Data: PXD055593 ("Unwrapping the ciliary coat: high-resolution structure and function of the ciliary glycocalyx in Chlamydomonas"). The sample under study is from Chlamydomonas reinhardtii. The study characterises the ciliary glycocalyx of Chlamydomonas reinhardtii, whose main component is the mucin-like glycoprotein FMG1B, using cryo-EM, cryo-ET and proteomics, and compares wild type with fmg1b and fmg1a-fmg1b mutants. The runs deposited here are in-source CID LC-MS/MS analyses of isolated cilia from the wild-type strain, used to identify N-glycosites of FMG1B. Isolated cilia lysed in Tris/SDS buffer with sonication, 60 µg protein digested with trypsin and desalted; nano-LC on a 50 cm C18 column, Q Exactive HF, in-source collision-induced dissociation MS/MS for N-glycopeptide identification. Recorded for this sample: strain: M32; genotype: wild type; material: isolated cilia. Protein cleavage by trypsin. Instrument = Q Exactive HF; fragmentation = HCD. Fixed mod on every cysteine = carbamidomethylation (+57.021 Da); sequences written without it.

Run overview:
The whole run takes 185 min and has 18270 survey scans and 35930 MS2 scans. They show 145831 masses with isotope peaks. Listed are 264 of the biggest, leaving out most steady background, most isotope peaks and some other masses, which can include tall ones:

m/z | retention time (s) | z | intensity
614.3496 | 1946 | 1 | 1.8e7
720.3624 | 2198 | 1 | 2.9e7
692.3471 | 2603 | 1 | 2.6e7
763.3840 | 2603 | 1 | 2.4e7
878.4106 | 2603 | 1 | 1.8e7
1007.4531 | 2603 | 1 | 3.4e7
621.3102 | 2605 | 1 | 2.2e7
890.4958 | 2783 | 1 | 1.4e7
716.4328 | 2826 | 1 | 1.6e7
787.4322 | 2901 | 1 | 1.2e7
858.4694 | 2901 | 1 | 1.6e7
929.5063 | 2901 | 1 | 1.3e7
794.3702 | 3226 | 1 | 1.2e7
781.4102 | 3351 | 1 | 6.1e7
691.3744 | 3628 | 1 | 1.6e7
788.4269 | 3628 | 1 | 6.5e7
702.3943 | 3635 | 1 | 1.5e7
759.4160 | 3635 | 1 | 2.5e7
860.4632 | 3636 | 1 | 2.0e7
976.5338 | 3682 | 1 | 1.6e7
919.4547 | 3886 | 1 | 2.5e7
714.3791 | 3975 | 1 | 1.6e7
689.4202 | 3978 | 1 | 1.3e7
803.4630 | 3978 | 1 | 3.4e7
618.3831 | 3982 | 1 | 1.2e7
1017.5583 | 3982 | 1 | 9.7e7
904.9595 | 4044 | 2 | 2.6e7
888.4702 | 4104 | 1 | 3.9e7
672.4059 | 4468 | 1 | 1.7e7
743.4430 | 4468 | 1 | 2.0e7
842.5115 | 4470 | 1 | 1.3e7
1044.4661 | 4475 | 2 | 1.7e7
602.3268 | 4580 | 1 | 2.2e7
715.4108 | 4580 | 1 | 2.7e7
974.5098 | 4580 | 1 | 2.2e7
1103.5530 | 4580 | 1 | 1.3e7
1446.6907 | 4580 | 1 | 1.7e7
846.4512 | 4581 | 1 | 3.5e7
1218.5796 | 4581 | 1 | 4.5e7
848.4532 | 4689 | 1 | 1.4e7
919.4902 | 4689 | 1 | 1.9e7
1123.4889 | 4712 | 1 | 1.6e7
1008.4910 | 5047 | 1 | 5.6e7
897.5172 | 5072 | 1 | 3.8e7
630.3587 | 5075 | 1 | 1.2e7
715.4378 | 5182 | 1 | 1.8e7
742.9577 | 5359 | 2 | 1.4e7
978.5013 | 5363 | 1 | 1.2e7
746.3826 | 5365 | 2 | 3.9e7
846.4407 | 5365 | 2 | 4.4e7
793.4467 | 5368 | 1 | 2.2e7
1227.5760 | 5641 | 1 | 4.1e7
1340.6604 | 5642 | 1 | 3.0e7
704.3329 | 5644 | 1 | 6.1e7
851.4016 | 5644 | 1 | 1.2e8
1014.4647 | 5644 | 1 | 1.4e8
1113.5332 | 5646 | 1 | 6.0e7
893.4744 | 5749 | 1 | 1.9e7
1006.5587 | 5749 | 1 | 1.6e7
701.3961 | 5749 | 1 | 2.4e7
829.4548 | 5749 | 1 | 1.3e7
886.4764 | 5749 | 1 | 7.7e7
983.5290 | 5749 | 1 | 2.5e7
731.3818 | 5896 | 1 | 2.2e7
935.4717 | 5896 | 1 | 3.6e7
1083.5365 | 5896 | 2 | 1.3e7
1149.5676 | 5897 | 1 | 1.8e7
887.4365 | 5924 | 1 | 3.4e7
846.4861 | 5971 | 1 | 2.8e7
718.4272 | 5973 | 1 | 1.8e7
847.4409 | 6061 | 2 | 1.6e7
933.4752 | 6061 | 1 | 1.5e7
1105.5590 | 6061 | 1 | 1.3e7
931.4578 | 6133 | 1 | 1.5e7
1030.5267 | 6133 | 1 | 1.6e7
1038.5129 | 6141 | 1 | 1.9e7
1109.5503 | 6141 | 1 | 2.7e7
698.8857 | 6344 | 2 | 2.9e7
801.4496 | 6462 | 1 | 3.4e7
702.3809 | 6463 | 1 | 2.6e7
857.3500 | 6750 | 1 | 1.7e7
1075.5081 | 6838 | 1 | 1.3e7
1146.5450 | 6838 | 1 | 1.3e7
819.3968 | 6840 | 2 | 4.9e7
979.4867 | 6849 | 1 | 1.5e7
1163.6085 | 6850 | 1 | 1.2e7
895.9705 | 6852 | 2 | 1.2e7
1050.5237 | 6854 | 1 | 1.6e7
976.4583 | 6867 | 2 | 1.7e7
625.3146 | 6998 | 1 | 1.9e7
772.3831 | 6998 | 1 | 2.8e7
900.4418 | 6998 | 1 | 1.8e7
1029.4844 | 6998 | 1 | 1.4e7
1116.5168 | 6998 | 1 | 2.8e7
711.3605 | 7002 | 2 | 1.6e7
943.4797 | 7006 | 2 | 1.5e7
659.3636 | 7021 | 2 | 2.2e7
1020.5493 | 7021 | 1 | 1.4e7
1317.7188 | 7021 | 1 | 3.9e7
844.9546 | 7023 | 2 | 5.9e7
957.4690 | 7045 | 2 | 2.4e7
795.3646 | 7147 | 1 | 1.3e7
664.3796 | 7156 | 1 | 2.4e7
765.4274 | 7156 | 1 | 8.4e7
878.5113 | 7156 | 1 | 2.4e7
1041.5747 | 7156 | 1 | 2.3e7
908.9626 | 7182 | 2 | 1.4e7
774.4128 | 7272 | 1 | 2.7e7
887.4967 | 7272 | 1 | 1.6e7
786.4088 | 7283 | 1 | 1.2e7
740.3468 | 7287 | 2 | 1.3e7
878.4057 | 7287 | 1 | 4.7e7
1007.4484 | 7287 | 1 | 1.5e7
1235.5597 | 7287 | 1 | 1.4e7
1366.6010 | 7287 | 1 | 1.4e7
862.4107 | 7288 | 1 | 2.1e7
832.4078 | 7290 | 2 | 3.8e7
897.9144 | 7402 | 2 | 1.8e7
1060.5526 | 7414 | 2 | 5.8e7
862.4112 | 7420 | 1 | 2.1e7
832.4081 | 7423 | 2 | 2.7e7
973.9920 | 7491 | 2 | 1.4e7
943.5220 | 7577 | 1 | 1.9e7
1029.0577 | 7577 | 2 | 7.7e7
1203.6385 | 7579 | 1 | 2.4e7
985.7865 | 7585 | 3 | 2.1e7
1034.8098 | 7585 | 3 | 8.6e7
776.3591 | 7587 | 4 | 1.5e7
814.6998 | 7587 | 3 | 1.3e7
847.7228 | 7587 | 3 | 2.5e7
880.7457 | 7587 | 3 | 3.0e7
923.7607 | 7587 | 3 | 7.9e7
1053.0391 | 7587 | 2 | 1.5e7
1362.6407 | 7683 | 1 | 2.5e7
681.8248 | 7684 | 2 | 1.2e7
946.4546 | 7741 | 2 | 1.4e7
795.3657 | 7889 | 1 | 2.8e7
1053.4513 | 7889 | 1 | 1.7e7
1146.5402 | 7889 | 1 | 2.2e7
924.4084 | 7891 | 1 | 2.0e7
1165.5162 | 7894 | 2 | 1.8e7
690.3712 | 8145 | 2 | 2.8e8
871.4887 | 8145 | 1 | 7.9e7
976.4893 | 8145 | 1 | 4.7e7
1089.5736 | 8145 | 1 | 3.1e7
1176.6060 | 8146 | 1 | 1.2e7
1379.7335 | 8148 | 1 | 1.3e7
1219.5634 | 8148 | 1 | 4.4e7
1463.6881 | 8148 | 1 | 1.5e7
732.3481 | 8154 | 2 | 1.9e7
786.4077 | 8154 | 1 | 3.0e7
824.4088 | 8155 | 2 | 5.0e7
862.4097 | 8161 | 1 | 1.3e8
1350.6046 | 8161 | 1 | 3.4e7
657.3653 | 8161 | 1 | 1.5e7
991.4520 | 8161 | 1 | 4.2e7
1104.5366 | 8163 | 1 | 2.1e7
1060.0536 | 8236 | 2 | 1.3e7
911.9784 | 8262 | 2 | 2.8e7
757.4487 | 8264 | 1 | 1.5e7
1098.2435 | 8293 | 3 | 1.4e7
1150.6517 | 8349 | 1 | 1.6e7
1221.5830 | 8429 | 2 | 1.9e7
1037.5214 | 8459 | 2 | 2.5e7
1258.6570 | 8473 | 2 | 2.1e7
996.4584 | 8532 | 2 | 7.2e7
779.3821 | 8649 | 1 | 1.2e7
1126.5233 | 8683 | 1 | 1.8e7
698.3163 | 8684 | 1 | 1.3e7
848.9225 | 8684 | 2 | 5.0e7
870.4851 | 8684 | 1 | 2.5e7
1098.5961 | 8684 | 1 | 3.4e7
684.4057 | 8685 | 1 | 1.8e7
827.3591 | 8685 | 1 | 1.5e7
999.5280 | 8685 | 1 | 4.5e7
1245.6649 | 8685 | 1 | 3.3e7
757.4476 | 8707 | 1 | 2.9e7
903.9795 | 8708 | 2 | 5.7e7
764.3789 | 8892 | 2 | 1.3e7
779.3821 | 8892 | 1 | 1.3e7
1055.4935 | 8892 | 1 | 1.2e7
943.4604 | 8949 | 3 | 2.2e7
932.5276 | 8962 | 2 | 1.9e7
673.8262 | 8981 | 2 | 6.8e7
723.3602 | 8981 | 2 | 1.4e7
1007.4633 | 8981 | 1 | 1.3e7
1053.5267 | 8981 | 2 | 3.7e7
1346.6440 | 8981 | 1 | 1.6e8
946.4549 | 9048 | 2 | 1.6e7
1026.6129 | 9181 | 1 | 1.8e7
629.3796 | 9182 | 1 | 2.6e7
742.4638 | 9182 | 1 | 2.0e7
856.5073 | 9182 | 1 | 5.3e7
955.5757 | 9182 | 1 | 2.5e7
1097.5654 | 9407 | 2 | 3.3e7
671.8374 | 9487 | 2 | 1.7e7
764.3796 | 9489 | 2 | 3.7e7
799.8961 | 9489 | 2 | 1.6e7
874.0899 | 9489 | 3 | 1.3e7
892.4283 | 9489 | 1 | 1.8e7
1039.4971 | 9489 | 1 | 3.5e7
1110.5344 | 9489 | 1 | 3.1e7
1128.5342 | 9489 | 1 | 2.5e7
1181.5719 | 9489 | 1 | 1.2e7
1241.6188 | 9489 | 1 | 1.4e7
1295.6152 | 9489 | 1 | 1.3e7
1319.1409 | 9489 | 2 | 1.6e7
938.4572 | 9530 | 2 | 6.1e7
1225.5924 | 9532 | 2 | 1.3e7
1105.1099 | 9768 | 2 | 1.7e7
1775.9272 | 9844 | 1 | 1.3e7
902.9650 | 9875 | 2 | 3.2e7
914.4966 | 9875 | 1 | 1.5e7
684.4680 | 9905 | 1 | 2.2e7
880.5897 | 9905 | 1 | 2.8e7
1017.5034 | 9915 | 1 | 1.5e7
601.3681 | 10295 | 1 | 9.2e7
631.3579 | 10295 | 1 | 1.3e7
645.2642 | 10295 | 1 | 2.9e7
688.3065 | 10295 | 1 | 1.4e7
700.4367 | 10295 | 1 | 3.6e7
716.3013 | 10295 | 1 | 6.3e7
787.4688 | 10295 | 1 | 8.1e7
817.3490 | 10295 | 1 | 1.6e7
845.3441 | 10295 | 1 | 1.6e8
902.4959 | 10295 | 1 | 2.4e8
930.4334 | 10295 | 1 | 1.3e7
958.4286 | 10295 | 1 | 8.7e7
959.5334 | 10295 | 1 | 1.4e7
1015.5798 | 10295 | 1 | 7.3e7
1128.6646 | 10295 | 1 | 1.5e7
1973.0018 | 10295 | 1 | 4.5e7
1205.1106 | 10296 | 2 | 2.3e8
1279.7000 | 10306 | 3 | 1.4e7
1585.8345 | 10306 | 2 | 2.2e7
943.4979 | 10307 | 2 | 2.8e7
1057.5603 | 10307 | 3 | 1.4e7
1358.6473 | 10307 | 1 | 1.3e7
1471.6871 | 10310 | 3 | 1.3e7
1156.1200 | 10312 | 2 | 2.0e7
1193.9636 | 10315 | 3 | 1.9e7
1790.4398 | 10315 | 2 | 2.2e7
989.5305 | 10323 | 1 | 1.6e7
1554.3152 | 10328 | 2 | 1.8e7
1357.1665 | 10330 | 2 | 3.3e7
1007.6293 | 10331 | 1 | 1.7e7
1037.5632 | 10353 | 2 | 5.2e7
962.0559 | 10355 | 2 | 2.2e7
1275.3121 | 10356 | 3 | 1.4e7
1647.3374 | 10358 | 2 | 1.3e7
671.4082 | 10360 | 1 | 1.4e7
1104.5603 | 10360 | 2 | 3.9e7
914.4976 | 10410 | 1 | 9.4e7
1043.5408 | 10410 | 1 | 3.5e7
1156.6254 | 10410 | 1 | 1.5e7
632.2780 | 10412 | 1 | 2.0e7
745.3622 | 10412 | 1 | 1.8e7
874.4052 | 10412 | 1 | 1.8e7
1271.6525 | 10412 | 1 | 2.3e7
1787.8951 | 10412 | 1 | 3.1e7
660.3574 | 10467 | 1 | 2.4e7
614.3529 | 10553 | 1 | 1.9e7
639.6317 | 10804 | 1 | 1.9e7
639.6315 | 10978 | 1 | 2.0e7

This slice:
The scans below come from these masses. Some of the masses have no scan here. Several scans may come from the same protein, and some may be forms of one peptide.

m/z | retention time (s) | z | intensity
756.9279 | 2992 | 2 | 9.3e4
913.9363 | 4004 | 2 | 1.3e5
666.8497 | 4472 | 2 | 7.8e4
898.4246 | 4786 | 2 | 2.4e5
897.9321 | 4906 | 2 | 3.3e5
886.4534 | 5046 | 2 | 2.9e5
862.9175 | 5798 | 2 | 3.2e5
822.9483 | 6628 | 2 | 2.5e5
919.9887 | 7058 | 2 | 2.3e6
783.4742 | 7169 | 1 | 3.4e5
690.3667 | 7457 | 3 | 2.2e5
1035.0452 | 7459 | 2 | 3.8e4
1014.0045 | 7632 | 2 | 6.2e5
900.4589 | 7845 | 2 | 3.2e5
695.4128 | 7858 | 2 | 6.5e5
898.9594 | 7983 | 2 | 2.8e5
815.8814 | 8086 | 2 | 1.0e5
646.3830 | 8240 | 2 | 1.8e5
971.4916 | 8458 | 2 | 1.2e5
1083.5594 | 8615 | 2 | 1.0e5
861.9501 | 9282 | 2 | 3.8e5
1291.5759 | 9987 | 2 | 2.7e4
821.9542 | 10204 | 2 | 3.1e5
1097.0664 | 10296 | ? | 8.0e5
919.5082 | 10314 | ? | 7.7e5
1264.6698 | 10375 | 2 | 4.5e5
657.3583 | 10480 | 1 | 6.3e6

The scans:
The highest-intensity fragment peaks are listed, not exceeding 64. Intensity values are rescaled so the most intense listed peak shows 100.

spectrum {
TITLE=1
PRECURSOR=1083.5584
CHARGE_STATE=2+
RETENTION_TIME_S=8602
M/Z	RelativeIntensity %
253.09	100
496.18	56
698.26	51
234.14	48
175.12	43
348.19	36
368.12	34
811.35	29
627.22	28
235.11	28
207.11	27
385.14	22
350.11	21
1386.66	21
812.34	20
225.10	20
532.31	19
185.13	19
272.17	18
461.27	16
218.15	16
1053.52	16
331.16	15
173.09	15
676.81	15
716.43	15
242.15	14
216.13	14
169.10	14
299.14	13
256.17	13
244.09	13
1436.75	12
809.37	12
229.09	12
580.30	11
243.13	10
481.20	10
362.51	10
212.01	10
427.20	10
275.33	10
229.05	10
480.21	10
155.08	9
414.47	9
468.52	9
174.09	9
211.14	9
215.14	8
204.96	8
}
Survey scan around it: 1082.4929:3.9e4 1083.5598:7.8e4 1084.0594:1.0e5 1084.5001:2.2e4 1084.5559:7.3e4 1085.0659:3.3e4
Match: DHDQMALIQNNAVALALNSK
Reliability: confident
Source protein: Ion transport domain-containing protein (CHLRE_10g434600v5, A0A2K3DA34)
Peaks accounted for: 185.13 (AL internal) | 216.13 (y2-H2O) | 225.10 (a2) | 229.09 (NN internal) | 234.14 (y2) | 242.15 (IQ internal) | 244.09 (DQ internal) | 253.09 (b2) | 256.17 (ALA internal) | 331.16 (y3-NH3) | 348.19 (y3) | 350.11 (b3-H2O) | 368.12 (b3) | 461.27 (y4) | 496.18 (b4) | 532.31 (y5) | 627.22 (b5) | 698.26 (b6) | 716.43 (y7) | 811.35 (b7)

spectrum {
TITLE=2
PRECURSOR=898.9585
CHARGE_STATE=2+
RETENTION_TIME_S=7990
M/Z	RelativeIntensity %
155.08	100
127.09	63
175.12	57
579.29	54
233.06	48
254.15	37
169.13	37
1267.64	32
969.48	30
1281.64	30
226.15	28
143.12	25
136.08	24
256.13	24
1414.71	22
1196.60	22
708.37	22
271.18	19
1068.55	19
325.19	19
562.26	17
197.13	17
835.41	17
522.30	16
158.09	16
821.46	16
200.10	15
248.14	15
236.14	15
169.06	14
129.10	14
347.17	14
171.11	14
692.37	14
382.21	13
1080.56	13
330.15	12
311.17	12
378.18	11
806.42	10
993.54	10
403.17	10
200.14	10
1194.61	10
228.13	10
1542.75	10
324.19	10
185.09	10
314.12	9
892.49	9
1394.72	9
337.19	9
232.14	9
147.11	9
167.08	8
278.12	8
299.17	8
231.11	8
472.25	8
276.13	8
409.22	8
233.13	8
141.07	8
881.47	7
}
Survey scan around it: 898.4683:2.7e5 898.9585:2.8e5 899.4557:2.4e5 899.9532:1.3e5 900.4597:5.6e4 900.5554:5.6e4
Match: GPVQFAQVYNLPSYGR at M+1
Reliability: confident
Source protein: Ion transport domain-containing protein (CHLRE_10g434600v5, A0A2K3DA34)
Peaks accounted for: 127.09 (a2) | 136.08 (immonium Y) | 155.08 (b2) | 158.09 (y1-NH3) | 167.08 (PS-H2O internal) | 169.13 (PV-CO internal) | 175.12 (y1) | 185.09 (PS internal) | 197.13 (PV internal) | 200.10 (AQ internal) | 200.14 (VQ-CO internal) | 226.15 (a3) | 228.13 (VQ internal) | 232.14 (y2) | 236.14 (b3-H2O) | 248.14 (QF-CO internal) | 254.15 (b3) | 276.13 (QF internal) | 278.12 (YN internal) | 299.17 (AQV internal) | 325.19 (PVQ internal) | 347.17 (QFA internal) | 378.18 (y3-NH3) | 382.21 (b4) | 472.25 (PVQF internal) | 562.26 (y5-NH3) | 579.29 (y5) | 692.37 (y6) | 806.42 (y7) | 969.48 (y8) | 1068.55 (y9) | 1196.60 (y10) | 1267.64 (y11) | 1414.71 (y12)

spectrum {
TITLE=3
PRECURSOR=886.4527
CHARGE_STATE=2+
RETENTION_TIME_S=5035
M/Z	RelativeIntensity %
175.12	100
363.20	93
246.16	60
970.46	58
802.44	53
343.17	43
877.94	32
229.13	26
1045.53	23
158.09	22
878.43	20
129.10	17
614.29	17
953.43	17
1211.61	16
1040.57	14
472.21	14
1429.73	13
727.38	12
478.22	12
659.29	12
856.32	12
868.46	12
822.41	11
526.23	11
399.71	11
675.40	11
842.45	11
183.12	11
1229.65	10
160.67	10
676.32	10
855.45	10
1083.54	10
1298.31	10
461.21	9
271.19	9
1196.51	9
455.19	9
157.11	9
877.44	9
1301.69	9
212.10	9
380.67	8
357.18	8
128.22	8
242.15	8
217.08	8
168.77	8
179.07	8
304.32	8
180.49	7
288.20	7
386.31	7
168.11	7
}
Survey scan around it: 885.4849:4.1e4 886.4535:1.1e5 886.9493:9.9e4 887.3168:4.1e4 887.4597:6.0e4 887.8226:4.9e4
Match: RADEAAIAGDIQVSEAR
Reliability: confident
Source protein: Coiled-coil domain-containing protein 39 (CCDC39, A8IQE0)
Peaks accounted for: 157.11 (y1-H2O) | 158.09 (y1-NH3) | 175.12 (y1) | 217.08 (SE internal) | 229.13 (y2-NH3) | 242.15 (IQ internal) | 246.16 (y2) | 343.17 (b3) | 357.18 (DIQ internal) | 399.71 (b8 2+) | 455.19 (b4-NH3) | 472.21 (b4) | 526.23 (b5-NH3) | 614.29 (b6) | 727.38 (b7) | 802.44 (y7) | 877.44 (precursor-H2O 2+) | 877.94 (precursor-NH3 2+) | 953.43 (b10-NH3) | 970.46 (b10) | 1045.53 (y10) | 1083.54 (b11) | 1211.61 (b12) | 1229.65 (y12) | 1429.73 (y14)

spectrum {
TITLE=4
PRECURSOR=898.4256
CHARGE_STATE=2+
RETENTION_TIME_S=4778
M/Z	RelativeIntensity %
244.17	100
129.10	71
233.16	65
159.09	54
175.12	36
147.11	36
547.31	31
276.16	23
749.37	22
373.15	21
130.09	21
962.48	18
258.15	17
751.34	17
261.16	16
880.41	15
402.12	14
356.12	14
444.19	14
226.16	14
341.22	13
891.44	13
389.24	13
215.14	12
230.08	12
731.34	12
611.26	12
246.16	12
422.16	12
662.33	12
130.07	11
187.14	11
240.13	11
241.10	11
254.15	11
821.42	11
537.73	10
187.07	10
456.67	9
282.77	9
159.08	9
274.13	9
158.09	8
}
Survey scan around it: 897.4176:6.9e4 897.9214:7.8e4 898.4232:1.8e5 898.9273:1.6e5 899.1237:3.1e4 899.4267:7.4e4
Match: FLGGGDDTAAAASN(deam)GTLEK
Reliability: confident
Source protein: Uncharacterized protein (CHLRE_12g550400v5, A8IYH1)
Peaks accounted for: 129.10 (y1-H2O) | 130.09 (y1-NH3) | 147.11 (y1) | 230.08 (GGD internal) | 233.16 (a2) | 258.15 (y2-H2O) | 261.16 (b2) | 276.16 (y2) | 389.24 (y3) | 547.31 (y5) | 662.33 (y6) | 749.37 (y7) | 891.44 (y9) | 962.48 (y10)

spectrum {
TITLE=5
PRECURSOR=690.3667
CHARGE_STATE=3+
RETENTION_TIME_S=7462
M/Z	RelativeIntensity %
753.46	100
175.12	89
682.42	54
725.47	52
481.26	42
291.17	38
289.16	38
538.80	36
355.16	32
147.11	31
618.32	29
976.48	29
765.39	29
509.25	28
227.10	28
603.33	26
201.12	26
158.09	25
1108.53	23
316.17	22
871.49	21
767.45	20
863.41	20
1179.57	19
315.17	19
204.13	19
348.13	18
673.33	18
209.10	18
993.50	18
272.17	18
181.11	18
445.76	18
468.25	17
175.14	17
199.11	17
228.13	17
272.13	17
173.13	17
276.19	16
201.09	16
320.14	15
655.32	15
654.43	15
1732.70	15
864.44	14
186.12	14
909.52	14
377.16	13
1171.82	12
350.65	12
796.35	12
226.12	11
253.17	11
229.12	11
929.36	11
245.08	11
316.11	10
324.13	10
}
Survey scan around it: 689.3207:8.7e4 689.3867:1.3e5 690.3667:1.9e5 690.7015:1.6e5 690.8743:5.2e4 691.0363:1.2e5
Match: LRDILAAHADEVFSLENR
Reliability: confident
Source protein: Coiled-coil domain-containing protein 39 (CCDC39, A8IQE0)
Peaks accounted for: 158.09 (y1-NH3) | 175.12 (y1) | 253.17 (b2-NH3) | 272.13 (y2-NH3) | 289.16 (y2) | 316.11 (ADE internal) | 324.13 (HAD internal) | 445.76 (b8 2+) | 538.80 (b10 2+) | 618.32 (y5) | 654.43 (a6) | 682.42 (b6) | 725.47 (a7) | 753.46 (b7) | 765.39 (y6) | 976.48 (y8-NH3) | 993.50 (y8) | 1108.53 (y9) | 1179.57 (y10)

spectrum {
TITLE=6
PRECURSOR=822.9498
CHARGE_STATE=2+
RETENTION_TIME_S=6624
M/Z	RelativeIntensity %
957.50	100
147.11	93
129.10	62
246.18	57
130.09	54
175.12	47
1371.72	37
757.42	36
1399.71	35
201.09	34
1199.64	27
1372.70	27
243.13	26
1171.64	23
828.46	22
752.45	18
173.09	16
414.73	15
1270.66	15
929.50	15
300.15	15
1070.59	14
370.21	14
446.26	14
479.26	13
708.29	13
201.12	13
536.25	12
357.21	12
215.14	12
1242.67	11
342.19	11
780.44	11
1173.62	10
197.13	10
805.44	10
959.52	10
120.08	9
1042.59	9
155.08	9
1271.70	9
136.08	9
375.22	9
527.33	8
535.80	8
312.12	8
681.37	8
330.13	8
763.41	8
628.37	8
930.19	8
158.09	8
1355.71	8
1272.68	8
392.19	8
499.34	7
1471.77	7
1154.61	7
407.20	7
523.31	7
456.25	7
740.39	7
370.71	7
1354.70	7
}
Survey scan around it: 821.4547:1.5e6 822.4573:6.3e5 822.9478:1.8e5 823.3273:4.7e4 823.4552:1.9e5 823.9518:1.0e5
Match: RGSILTEAELEAEVK
Reliability: confident
Source protein: Ion transport domain-containing protein (CHLRE_10g434600v5, A0A2K3DA34)
Peaks accounted for: 129.10 (y1-H2O) | 130.09 (y1-NH3) | 147.11 (y1) | 173.09 (EA-CO internal) | 197.13 (LT-H2O internal) | 201.09 (EA internal) | 201.12 (SI internal) | 215.14 (LT internal) | 243.13 (EL internal) | 246.18 (y2) | 300.15 (AEV internal) | 312.12 (EAE-H2O internal) | 330.13 (EAE internal) | 357.21 (y3-H2O) | 370.21 (b7-H2O 2+) | 370.71 (b7-NH3 2+) | 375.22 (y3) | 414.73 (b8 2+) | 446.26 (y4) | 479.26 (b9 2+) | 499.34 (a5) | 527.33 (b5) | 535.80 (b10 2+) | 628.37 (b6) | 740.39 (b7-NH3) | 757.42 (b7) | 828.46 (b8) | 929.50 (a9) | 957.50 (b9) | 1042.59 (a10) | 1070.59 (b10) | 1171.64 (a11) | 1199.64 (b11) | 1242.67 (a12) | 1270.66 (b12) | 1371.72 (a13) | 1399.71 (b13) | 1471.77 (y14-NH3)

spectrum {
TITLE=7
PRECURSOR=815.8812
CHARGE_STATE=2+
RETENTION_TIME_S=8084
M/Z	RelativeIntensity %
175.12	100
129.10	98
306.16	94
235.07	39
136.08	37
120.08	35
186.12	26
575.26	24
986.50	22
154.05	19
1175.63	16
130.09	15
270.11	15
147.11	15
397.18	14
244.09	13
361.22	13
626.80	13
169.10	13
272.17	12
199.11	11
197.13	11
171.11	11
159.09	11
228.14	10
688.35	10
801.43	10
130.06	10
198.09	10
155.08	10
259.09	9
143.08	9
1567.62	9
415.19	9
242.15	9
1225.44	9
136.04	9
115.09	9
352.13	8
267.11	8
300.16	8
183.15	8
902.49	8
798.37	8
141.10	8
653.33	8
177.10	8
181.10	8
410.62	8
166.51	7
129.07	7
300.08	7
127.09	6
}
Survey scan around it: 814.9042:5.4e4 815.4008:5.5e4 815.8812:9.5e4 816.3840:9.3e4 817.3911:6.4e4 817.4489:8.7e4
Match: GGGKDDDGQLLGPDMR
Reliability: fairly confident
Source protein: Ion transport domain-containing protein (CHLRE_10g434600v5, A0A2K3DA34)
Peaks accounted for: 175.12 (y1) | 270.11 (GPD internal) | 306.16 (y2) | 397.18 (b5-H2O) | 415.19 (b5) | 575.26 (y5) | 688.35 (y6) | 801.43 (y7) | 986.50 (y9)

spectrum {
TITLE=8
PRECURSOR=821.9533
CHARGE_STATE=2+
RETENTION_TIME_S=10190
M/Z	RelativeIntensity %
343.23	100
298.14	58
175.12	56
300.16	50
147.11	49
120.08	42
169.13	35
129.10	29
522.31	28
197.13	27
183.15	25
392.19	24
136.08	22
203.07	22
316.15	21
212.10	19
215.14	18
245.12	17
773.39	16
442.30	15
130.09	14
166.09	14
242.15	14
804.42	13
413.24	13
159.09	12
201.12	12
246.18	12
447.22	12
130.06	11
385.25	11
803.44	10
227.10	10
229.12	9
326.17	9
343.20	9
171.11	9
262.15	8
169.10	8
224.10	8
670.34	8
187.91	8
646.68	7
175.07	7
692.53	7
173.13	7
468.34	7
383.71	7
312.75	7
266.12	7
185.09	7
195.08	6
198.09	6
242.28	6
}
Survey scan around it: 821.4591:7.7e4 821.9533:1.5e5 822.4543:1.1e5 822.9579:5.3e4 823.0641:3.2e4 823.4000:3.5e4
Match: DSLLQTLVESDVPVK
Reliability: confident
Source protein: Ion transport domain-containing protein (CHLRE_10g434600v5, A0A2K3DA34)
Peaks accounted for: 129.10 (y1-H2O) | 130.09 (y1-NH3) | 147.11 (y1) | 175.07 (a2) | 203.07 (b2) | 246.18 (y2) | 298.14 (b3-H2O) | 316.15 (b3) | 343.20 (LQT internal) | 343.23 (y3) | 442.30 (y4)

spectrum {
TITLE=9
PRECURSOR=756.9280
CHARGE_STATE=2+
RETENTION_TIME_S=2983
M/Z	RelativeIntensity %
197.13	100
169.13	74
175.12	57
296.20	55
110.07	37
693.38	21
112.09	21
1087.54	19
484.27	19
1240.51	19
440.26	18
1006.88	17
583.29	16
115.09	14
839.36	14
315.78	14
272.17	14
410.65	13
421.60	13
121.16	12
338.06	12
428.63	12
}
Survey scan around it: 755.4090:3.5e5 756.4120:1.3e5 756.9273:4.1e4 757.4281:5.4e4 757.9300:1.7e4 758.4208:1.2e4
Match: PVVIHQENRPAPR
Reliability: fairly confident
Source protein: Ion transport domain-containing protein (CHLRE_10g434600v5, A0A2K3DA34)
Peaks accounted for: 110.07 (immonium H) | 112.09 (immonium R-NH3) | 169.13 (a2) | 175.12 (y1) | 197.13 (b2) | 272.17 (y2) | 296.20 (b3) | 440.26 (y4) | 693.38 (y6-NH3) | 1087.54 (y9-NH3)

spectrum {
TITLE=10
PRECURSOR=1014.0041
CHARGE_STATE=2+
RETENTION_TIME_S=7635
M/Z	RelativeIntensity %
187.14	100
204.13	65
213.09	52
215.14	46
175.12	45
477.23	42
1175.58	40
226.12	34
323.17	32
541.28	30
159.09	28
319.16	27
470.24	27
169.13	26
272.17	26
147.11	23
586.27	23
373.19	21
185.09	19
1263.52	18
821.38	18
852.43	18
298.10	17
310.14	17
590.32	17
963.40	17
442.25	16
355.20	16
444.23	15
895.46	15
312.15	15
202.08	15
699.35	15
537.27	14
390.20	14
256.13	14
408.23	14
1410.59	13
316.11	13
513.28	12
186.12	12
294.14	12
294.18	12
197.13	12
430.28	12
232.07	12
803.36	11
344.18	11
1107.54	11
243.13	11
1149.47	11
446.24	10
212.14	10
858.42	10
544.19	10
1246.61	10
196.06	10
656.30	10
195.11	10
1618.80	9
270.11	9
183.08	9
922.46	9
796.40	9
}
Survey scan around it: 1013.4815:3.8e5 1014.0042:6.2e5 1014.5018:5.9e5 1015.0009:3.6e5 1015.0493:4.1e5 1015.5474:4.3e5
Match: VPDPPQFAPSAVCAISADGK
Reliability: confident
Source protein: Ion transport domain-containing protein (CHLRE_10g434600v5, A0A2K3DA34)
Peaks accounted for: 147.11 (y1) | 169.13 (a2) | 186.12 (y2-H2O) | 197.13 (b2) | 204.13 (y2) | 256.13 (APS internal) | 294.14 (b3-H2O) | 310.14 (PDP internal) | 312.15 (b3) | 319.16 (y3) | 323.17 (PPQ internal) | 355.20 (PSAV internal) | 373.19 (PQF internal) | 390.20 (y4) | 444.23 (PQFA internal) | 470.24 (PPQF internal) | 477.23 (y5) | 541.28 (PPQFA internal) | 586.27 (PSAVCA internal) | 590.32 (y6) | 803.36 (y8-H2O) | 821.38 (y8) | 852.43 (b8) | 858.42 (y17 2+) | 1107.54 (b11) | 1175.58 (y12) | 1246.61 (y13) | 1618.80 (y16)

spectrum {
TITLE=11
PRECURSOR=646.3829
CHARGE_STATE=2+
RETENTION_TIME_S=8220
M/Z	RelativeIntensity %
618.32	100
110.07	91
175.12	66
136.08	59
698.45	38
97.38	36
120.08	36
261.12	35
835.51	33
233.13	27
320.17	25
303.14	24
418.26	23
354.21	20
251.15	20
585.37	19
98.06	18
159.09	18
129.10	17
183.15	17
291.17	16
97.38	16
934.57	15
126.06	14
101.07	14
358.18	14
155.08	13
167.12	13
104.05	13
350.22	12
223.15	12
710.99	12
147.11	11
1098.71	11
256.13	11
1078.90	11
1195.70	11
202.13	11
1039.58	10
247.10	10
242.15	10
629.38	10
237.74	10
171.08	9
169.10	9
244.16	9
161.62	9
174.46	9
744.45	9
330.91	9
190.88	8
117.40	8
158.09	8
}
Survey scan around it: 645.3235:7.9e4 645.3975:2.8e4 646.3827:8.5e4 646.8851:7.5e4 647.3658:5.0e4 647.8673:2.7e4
Match: PPYVHLLTPVR
Reliability: confident
Source protein: Ion transport domain-containing protein (CHLRE_10g434600v5, A0A2K3DA34)
Peaks accounted for: 110.07 (immonium H) | 136.08 (immonium Y) | 158.09 (y1-NH3) | 167.12 (a2) | 175.12 (y1) | 350.22 (VHL internal) | 354.21 (y3-NH3) | 358.18 (b3) | 418.26 (y7 2+) | 585.37 (y5) | 698.45 (y6) | 835.51 (y7) | 934.57 (y8)

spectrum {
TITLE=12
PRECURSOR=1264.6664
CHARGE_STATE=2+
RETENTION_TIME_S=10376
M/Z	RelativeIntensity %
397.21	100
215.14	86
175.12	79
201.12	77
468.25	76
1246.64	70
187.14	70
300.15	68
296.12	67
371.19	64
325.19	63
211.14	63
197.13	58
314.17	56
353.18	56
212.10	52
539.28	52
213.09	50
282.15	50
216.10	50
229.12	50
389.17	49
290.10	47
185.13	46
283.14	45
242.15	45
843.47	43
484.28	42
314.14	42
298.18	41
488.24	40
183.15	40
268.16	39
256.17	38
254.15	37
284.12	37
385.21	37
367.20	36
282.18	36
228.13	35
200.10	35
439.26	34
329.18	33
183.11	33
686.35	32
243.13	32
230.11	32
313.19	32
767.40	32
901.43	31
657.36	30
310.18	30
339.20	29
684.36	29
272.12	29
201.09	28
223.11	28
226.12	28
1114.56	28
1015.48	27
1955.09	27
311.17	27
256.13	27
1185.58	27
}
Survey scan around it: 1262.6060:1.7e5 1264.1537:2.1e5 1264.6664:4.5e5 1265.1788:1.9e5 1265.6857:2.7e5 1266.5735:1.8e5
Match: EVAALEATLAQLMAVNTNFAASYK at M+2
Reliability: fairly confident
Source protein: Coiled-coil domain-containing protein 39 (CCDC39, A8IQE0)
Peaks accounted for: 201.12 (a2) | 212.10 (AAS-H2O internal) | 229.12 (b2) | 230.11 (AAS internal) | 242.15 (VAA internal) | 256.17 (AAL internal) | 282.15 (b3-H2O) | 300.15 (b3) | 310.18 (y2) | 313.19 (LAQ internal) | 314.17 (ALE internal) | 353.18 (b4-H2O) | 371.19 (b4) | 385.21 (AALE internal) | 397.21 (y3) | 468.25 (y4) | 484.28 (b5) | 539.28 (y5) | 684.36 (b7) | 686.35 (y6) | 767.40 (b8-H2O) | 901.43 (y8) | 1015.48 (y9) | 1114.56 (y10) | 1185.58 (y11)

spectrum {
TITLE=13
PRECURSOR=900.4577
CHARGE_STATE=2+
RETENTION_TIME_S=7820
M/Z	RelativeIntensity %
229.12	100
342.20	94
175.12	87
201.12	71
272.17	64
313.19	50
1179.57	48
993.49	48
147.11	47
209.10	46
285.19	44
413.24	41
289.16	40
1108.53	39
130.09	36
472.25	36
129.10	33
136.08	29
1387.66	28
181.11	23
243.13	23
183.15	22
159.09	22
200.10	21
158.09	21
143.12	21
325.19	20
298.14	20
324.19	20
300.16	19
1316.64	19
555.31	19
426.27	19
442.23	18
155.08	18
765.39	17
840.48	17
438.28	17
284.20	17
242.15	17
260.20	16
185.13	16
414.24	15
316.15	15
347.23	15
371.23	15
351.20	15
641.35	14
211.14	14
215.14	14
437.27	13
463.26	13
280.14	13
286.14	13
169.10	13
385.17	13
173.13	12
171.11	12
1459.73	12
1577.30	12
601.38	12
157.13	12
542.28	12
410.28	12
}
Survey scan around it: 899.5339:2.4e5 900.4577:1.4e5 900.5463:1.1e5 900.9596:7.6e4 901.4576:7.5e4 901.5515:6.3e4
Relative to scan 5, the neutral mass is about 269.18 Da lighter. Recurring here: scan 5's y1, y2, y6, y8, y9 and y10. Shifted by that mass: scan 5's b6 to 413.24 (b4 here).
Match: DILAAHADEVFSLENR
Reliability: confident
Source protein: Coiled-coil domain-containing protein 39 (CCDC39, A8IQE0)
Peaks accounted for: 158.09 (y1-NH3) | 175.12 (y1) | 201.12 (a2) | 229.12 (b2) | 280.14 (AAH internal) | 289.16 (y2) | 324.19 (b3-H2O) | 342.20 (b3) | 413.24 (b4) | 765.39 (y6) | 993.49 (y8) | 1108.53 (y9) | 1179.57 (y10) | 1387.66 (y12)

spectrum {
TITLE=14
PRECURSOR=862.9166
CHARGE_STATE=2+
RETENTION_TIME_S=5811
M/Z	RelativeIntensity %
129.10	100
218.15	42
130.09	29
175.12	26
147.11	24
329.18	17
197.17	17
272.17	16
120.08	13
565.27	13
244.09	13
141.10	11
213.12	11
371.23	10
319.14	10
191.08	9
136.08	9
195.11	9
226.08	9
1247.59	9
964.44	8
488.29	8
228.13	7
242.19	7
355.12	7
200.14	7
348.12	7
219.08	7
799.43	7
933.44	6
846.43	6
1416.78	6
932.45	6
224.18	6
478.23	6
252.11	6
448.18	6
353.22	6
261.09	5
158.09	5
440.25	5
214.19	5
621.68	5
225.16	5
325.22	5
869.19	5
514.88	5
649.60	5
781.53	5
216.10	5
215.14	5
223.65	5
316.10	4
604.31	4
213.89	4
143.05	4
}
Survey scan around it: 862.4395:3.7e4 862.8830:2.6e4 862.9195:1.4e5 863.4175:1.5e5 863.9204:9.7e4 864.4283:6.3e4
Match: KLENEFGNLDSMEAK
Reliability: confident
Source protein: Coiled-coil domain-containing protein 39 (CCDC39, A8IQE0)
Peaks accounted for: 120.08 (immonium F) | 129.10 (y1-H2O) | 130.09 (y1-NH3) | 147.11 (y1) | 200.14 (y2-H2O) | 214.19 (a2) | 218.15 (y2) | 224.18 (b2-H2O) | 225.16 (b2-NH3) | 242.19 (b2) | 319.14 (FGN internal) | 329.18 (y3-H2O) | 348.12 (SME internal) | 353.22 (b3-H2O) | 371.23 (b3) | 448.18 (NEFG internal) | 478.23 (y4) | 565.27 (y5) | 932.45 (b8) | 964.44 (y9) | 1247.59 (b11)

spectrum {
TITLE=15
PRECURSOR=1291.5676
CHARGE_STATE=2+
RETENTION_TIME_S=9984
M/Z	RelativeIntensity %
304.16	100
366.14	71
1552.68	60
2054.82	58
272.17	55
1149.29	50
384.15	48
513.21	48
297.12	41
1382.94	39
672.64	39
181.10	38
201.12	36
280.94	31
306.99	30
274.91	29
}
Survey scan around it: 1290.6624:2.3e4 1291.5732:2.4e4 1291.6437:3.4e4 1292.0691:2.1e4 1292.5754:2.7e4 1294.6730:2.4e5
Match: (pyro)-QANSFLGAEEPMMTVQFSPDDER
Reliability: tentative
Source protein: Ion transport domain-containing protein (CHLRE_10g434600v5, A0A2K3DA34), if the peptide is right
Peaks accounted for: 201.12 (TV internal) | 297.12 (b3) | 304.16 (y2) | 366.14 (b4-H2O) | 384.15 (b4) | 513.21 (b5-H2O) | 1552.68 (y13)

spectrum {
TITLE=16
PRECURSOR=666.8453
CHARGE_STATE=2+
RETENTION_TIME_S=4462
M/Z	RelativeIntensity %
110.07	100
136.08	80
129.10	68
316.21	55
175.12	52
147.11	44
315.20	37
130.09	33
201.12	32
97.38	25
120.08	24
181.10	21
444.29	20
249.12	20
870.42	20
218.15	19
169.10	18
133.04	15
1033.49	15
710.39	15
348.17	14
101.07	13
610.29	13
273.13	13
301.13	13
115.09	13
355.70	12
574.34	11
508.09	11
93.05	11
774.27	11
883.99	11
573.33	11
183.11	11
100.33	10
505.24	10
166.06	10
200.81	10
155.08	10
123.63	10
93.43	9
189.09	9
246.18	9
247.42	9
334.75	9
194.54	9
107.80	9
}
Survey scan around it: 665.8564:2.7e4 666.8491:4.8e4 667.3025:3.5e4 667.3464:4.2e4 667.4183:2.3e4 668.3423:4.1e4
Match: ISVYCHEGLVR
Reliability: confident
Source protein: Ion transport domain-containing protein (CHLRE_10g434600v5, A0A2K3DA34)
Peaks accounted for: 110.07 (immonium H) | 133.04 (immonium C(cam)) | 136.08 (immonium Y) | 175.12 (y1) | 183.11 (b2-H2O) | 201.12 (b2) | 355.70 (y6 2+) | 444.29 (y4) | 573.33 (y5) | 710.39 (y6) | 870.42 (y7) | 1033.49 (y8)

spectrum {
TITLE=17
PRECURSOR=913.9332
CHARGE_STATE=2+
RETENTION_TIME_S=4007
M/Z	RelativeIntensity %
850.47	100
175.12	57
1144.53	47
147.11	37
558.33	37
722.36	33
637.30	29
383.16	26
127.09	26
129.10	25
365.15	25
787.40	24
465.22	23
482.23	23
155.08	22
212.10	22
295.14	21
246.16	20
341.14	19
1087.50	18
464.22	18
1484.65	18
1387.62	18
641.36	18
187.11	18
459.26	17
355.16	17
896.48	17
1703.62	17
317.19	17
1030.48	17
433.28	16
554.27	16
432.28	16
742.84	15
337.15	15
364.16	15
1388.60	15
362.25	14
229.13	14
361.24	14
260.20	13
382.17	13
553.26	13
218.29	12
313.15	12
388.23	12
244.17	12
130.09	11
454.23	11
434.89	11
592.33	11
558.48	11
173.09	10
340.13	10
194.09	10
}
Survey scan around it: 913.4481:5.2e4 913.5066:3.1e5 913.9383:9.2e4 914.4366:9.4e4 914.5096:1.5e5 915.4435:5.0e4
Match: VSVGPGGEGGGGEGGDVAAAAR
Reliability: confident
Source protein: Ion transport domain-containing protein (CHLRE_16g655950v5, A0A2K3CT75)
Peaks accounted for: 175.12 (y1) | 187.11 (b2) | 212.10 (GPG internal) | 229.13 (y2-NH3) | 246.16 (y2) | 317.19 (y3) | 341.14 (PGGE internal) | 388.23 (y4) | 459.26 (y5) | 558.33 (y6) | 742.84 (y18 2+) | 787.40 (y9) | 1030.48 (y12) | 1087.50 (y13) | 1144.53 (y14) | 1387.62 (y17) | 1484.65 (y18)

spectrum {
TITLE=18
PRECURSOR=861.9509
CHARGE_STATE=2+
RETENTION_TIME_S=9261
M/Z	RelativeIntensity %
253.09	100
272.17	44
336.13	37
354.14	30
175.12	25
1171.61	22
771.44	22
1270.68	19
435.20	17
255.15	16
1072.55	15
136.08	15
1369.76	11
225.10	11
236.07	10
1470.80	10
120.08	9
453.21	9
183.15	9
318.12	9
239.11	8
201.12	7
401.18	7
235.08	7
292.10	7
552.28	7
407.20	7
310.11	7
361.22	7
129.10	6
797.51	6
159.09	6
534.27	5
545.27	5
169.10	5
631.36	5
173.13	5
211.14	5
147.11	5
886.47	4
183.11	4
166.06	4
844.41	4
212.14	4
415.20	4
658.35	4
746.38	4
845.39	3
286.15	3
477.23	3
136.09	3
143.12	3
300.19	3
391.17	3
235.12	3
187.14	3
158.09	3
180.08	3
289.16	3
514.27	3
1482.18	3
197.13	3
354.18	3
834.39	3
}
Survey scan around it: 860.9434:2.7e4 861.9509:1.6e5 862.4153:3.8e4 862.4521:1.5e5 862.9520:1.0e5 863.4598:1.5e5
Match: DHTVVVWDLLSGEPR
Reliability: confident
Source protein: Ion transport domain-containing protein (CHLRE_10g434600v5, A0A2K3DA34)
Peaks accounted for: 158.09 (y1-NH3) | 159.09 (immonium W) | 173.13 (TV-CO internal) | 175.12 (y1) | 183.11 (TV-H2O internal) | 201.12 (TV internal) | 225.10 (a2) | 235.08 (b2-H2O) | 239.11 (HT internal) | 253.09 (b2) | 255.15 (y2-NH3) | 272.17 (y2) | 286.15 (VW internal) | 300.19 (TVV internal) | 336.13 (b3-H2O) | 354.14 (b3) | 401.18 (VWD internal) | 415.20 (WDL internal) | 435.20 (b4-H2O) | 453.21 (b4) | 514.27 (VWDL internal) | 534.27 (b5-H2O) | 545.27 (y5) | 552.28 (b5) | 658.35 (y6) | 771.44 (y7) | 886.47 (y8) | 1072.55 (y9) | 1171.61 (y10) | 1270.68 (y11) | 1369.76 (y12) | 1470.80 (y13)

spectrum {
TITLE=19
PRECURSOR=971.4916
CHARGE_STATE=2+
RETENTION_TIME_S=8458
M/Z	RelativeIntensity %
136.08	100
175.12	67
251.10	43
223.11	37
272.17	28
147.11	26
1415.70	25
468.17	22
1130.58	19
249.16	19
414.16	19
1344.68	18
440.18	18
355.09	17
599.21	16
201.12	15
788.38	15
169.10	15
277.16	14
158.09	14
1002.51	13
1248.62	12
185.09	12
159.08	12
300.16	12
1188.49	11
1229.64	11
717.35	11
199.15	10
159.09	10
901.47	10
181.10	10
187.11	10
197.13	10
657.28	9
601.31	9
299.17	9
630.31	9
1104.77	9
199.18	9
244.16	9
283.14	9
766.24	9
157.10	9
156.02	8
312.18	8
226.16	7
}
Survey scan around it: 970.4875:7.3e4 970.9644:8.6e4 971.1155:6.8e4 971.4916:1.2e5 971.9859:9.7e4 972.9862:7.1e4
Match: SYYLADVQTIASGFNHR
Reliability: fairly confident
Source protein: Ion transport domain-containing protein (CHLRE_10g434600v5, A0A2K3DA34)
Peaks accounted for: 136.08 (immonium Y) | 158.09 (y1-NH3) | 159.08 (AS internal) | 175.12 (y1) | 223.11 (a2) | 249.16 (YL-CO internal) | 251.10 (b2) | 277.16 (YL internal) | 300.16 (LAD internal) | 312.18 (y2) | 414.16 (b3) | 630.31 (y5) | 717.35 (y6) | 788.38 (y7) | 901.47 (y8) | 1002.51 (y9) | 1130.58 (y10) | 1229.64 (y11) | 1344.68 (y12) | 1415.70 (y13)

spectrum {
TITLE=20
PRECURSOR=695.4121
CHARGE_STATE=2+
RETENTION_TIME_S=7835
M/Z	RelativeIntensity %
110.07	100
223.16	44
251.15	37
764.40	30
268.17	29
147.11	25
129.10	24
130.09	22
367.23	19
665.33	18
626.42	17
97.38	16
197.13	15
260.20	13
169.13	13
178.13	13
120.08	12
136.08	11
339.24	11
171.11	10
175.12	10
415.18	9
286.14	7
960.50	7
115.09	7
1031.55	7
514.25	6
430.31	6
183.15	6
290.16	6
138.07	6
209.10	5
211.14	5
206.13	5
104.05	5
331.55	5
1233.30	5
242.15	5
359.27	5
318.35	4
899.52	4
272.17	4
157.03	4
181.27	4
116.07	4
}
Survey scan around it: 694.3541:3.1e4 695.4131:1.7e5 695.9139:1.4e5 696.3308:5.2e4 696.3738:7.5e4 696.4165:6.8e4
Match: HLGDLEVPVAVLK
Reliability: confident
Source protein: Ion transport domain-containing protein (CHLRE_10g434600v5, A0A2K3DA34)
Peaks accounted for: 110.07 (immonium H) | 129.10 (y1-H2O) | 130.09 (y1-NH3) | 147.11 (y1) | 169.13 (VP-CO internal) | 171.11 (LG internal) | 197.13 (VP internal) | 223.16 (a2) | 251.15 (b2) | 260.20 (y2) | 268.17 (PVA internal) | 286.14 (LGD internal) | 290.16 (b3-H2O) | 359.27 (y3) | 367.23 (VPVA internal) | 415.18 (GDLE internal) | 430.31 (y4) | 626.42 (y6) | 665.33 (b6) | 764.40 (b7) | 960.50 (b9) | 1031.55 (b10)

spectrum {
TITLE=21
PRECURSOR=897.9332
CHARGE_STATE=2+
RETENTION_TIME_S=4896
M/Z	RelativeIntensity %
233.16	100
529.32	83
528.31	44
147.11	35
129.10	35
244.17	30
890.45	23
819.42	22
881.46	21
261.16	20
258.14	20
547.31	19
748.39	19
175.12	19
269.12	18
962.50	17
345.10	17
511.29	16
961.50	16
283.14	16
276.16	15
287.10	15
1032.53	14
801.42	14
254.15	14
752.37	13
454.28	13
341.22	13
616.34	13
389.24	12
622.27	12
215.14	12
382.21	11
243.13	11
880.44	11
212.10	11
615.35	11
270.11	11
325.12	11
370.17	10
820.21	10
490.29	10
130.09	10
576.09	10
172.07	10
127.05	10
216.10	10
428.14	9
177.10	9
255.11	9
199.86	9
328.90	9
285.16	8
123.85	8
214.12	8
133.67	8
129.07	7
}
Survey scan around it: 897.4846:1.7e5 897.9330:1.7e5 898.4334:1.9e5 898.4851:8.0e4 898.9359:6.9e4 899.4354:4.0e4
Compared with scan 4, this peptide measures about 0.98 Da lighter. The peaks in common include scan 4's b2, y1, y2, y3 and y5. Shifted by that mass: that scan's y7 to 748.39, y9 to 890.45, y10 to 961.50.
Match: FLGGGDDTAAAASNGTLEK
Reliability: confident
Source protein: Uncharacterized protein (CHLRE_12g550400v5, A8IYH1)
Peaks accounted for: 129.10 (y1-H2O) | 130.09 (y1-NH3) | 147.11 (y1) | 172.07 (GGG internal) | 214.12 (AAA internal) | 233.16 (a2) | 258.14 (y2-H2O) | 261.16 (b2) | 276.16 (y2) | 285.16 (LGGG internal) | 287.10 (GGGD internal) | 345.10 (GGDD internal) | 389.24 (y3) | 490.29 (y4) | 547.31 (y5) | 748.39 (y7) | 801.42 (y8-H2O) | 819.42 (y8) | 890.45 (y9) | 961.50 (y10) | 962.50 (y10 isotope) | 1032.53 (y11)

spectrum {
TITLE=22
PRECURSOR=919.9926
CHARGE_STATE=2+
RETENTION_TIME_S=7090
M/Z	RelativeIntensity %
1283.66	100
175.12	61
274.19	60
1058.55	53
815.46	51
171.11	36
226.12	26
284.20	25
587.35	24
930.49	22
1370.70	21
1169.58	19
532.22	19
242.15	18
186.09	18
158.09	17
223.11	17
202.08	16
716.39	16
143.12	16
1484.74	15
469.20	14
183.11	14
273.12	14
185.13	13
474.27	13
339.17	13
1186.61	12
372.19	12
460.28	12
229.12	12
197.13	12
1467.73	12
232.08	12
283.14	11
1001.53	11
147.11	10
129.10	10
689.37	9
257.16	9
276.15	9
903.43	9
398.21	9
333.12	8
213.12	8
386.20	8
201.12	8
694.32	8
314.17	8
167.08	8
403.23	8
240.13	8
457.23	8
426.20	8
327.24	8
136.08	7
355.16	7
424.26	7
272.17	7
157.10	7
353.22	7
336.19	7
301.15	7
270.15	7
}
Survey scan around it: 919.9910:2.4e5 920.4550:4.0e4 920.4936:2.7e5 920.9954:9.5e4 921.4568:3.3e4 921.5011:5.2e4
Match: LGLANSPQGADVELAEVR
Reliability: confident
Source protein: Coiled-coil domain-containing protein 39 (CCDC39, A8IQE0)
Peaks accounted for: 143.12 (a2) | 158.09 (y1-NH3) | 171.11 (b2) | 175.12 (y1) | 185.13 (LA internal) | 186.09 (AN internal) | 201.12 (VE-CO internal) | 202.08 (NS internal) | 226.12 (PQ internal) | 229.12 (VE internal) | 242.15 (GLA internal) | 257.16 (y2-NH3) | 273.12 (ANS internal) | 274.19 (y2) | 283.14 (PQG internal) | 284.20 (b3) | 314.17 (ELA internal) | 386.20 (y3-NH3) | 403.23 (y3) | 457.23 (y4-NH3) | 469.20 (PQGAD internal) | 474.27 (y4) | 587.35 (y5) | 716.39 (y6) | 815.46 (y7) | 930.49 (y8) | 1001.53 (y9) | 1058.55 (y10) | 1169.58 (y11-NH3) | 1186.61 (y11) | 1283.66 (y12) | 1370.70 (y13) | 1467.73 (y14-NH3) | 1484.74 (y14)

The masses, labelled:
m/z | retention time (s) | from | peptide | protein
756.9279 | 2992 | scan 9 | PVVIHQENRPAPR | Ion transport domain-containing protein (A0A2K3DA34)
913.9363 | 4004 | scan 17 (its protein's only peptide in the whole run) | VSVGPGGEGGGGEGGDVAAAAR | Ion transport domain-containing protein (A0A2K3CT75) (rests on one peptide)
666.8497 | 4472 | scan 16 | ISVYCHEGLVR | Ion transport domain-containing protein (A0A2K3DA34)
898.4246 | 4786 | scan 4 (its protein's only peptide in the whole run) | FLGGGDDTAAAASN(deam)GTLEK | Uncharacterized protein (A8IYH1) (rests on one peptide)
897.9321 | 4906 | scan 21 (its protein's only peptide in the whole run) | FLGGGDDTAAAASNGTLEK | Uncharacterized protein (A8IYH1) (rests on one peptide)
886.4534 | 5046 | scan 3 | RADEAAIAGDIQVSEAR | CCDC39
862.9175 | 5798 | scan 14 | KLENEFGNLDSMEAK | CCDC39
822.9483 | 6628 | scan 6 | RGSILTEAELEAEVK | Ion transport domain-containing protein (A0A2K3DA34)
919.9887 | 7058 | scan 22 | LGLANSPQGADVELAEVR | CCDC39
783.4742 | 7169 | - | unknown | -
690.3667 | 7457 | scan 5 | LRDILAAHADEVFSLENR | CCDC39
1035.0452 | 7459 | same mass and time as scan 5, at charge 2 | LRDILAAHADEVFSLENR | CCDC39
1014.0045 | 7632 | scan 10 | VPDPPQFAPSAVCAISADGK | Ion transport domain-containing protein (A0A2K3DA34)
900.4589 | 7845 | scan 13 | DILAAHADEVFSLENR | CCDC39
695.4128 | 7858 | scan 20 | HLGDLEVPVAVLK | Ion transport domain-containing protein (A0A2K3DA34)
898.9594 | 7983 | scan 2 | GPVQFAQVYNLPSYGR at M+1 | Ion transport domain-containing protein (A0A2K3DA34)
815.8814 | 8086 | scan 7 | GGGKDDDGQLLGPDMR | Ion transport domain-containing protein (A0A2K3DA34)
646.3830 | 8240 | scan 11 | PPYVHLLTPVR | Ion transport domain-containing protein (A0A2K3DA34)
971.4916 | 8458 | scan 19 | SYYLADVQTIASGFNHR | Ion transport domain-containing protein (A0A2K3DA34)
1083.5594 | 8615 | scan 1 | DHDQMALIQNNAVALALNSK | Ion transport domain-containing protein (A0A2K3DA34)
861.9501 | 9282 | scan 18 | DHTVVVWDLLSGEPR | Ion transport domain-containing protein (A0A2K3DA34)
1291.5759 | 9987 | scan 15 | (pyro)-QANSFLGAEEPMMTVQFSPDDER (uncertain) | Ion transport domain-containing protein (A0A2K3DA34), if the peptide is right
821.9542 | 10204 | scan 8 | DSLLQTLVESDVPVK | Ion transport domain-containing protein (A0A2K3DA34)
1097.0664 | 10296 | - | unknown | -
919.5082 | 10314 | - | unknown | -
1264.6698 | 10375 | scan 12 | EVAALEATLAQLMAVNTNFAASYK at M+2 | CCDC39
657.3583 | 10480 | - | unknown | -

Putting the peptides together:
- Scans 1, 2, 6, 7, 8, 9, 10, 11, 16, 18, 19 and 20: 12 peptides of Ion transport domain-containing protein (CHLRE_10g434600v5, A0A2K3DA34). These scans cover residues 49-68, 180-195, 204-218, 267-277, 698-714, 1173-1188, 1222-1241, 1292-1304, 1359-1373, 1679-1689 and 1820-1847 of its 1857 residues. Scan 15 may belong here too.
- Scans 3, 5, 12, 13, 14 and 22: 6 peptides of Coiled-coil domain-containing protein 39 (CCDC39, A8IQE0). These scans cover residues 369-383, 550-567, 672-695, 724-740 and 790-807 of its 894 residues.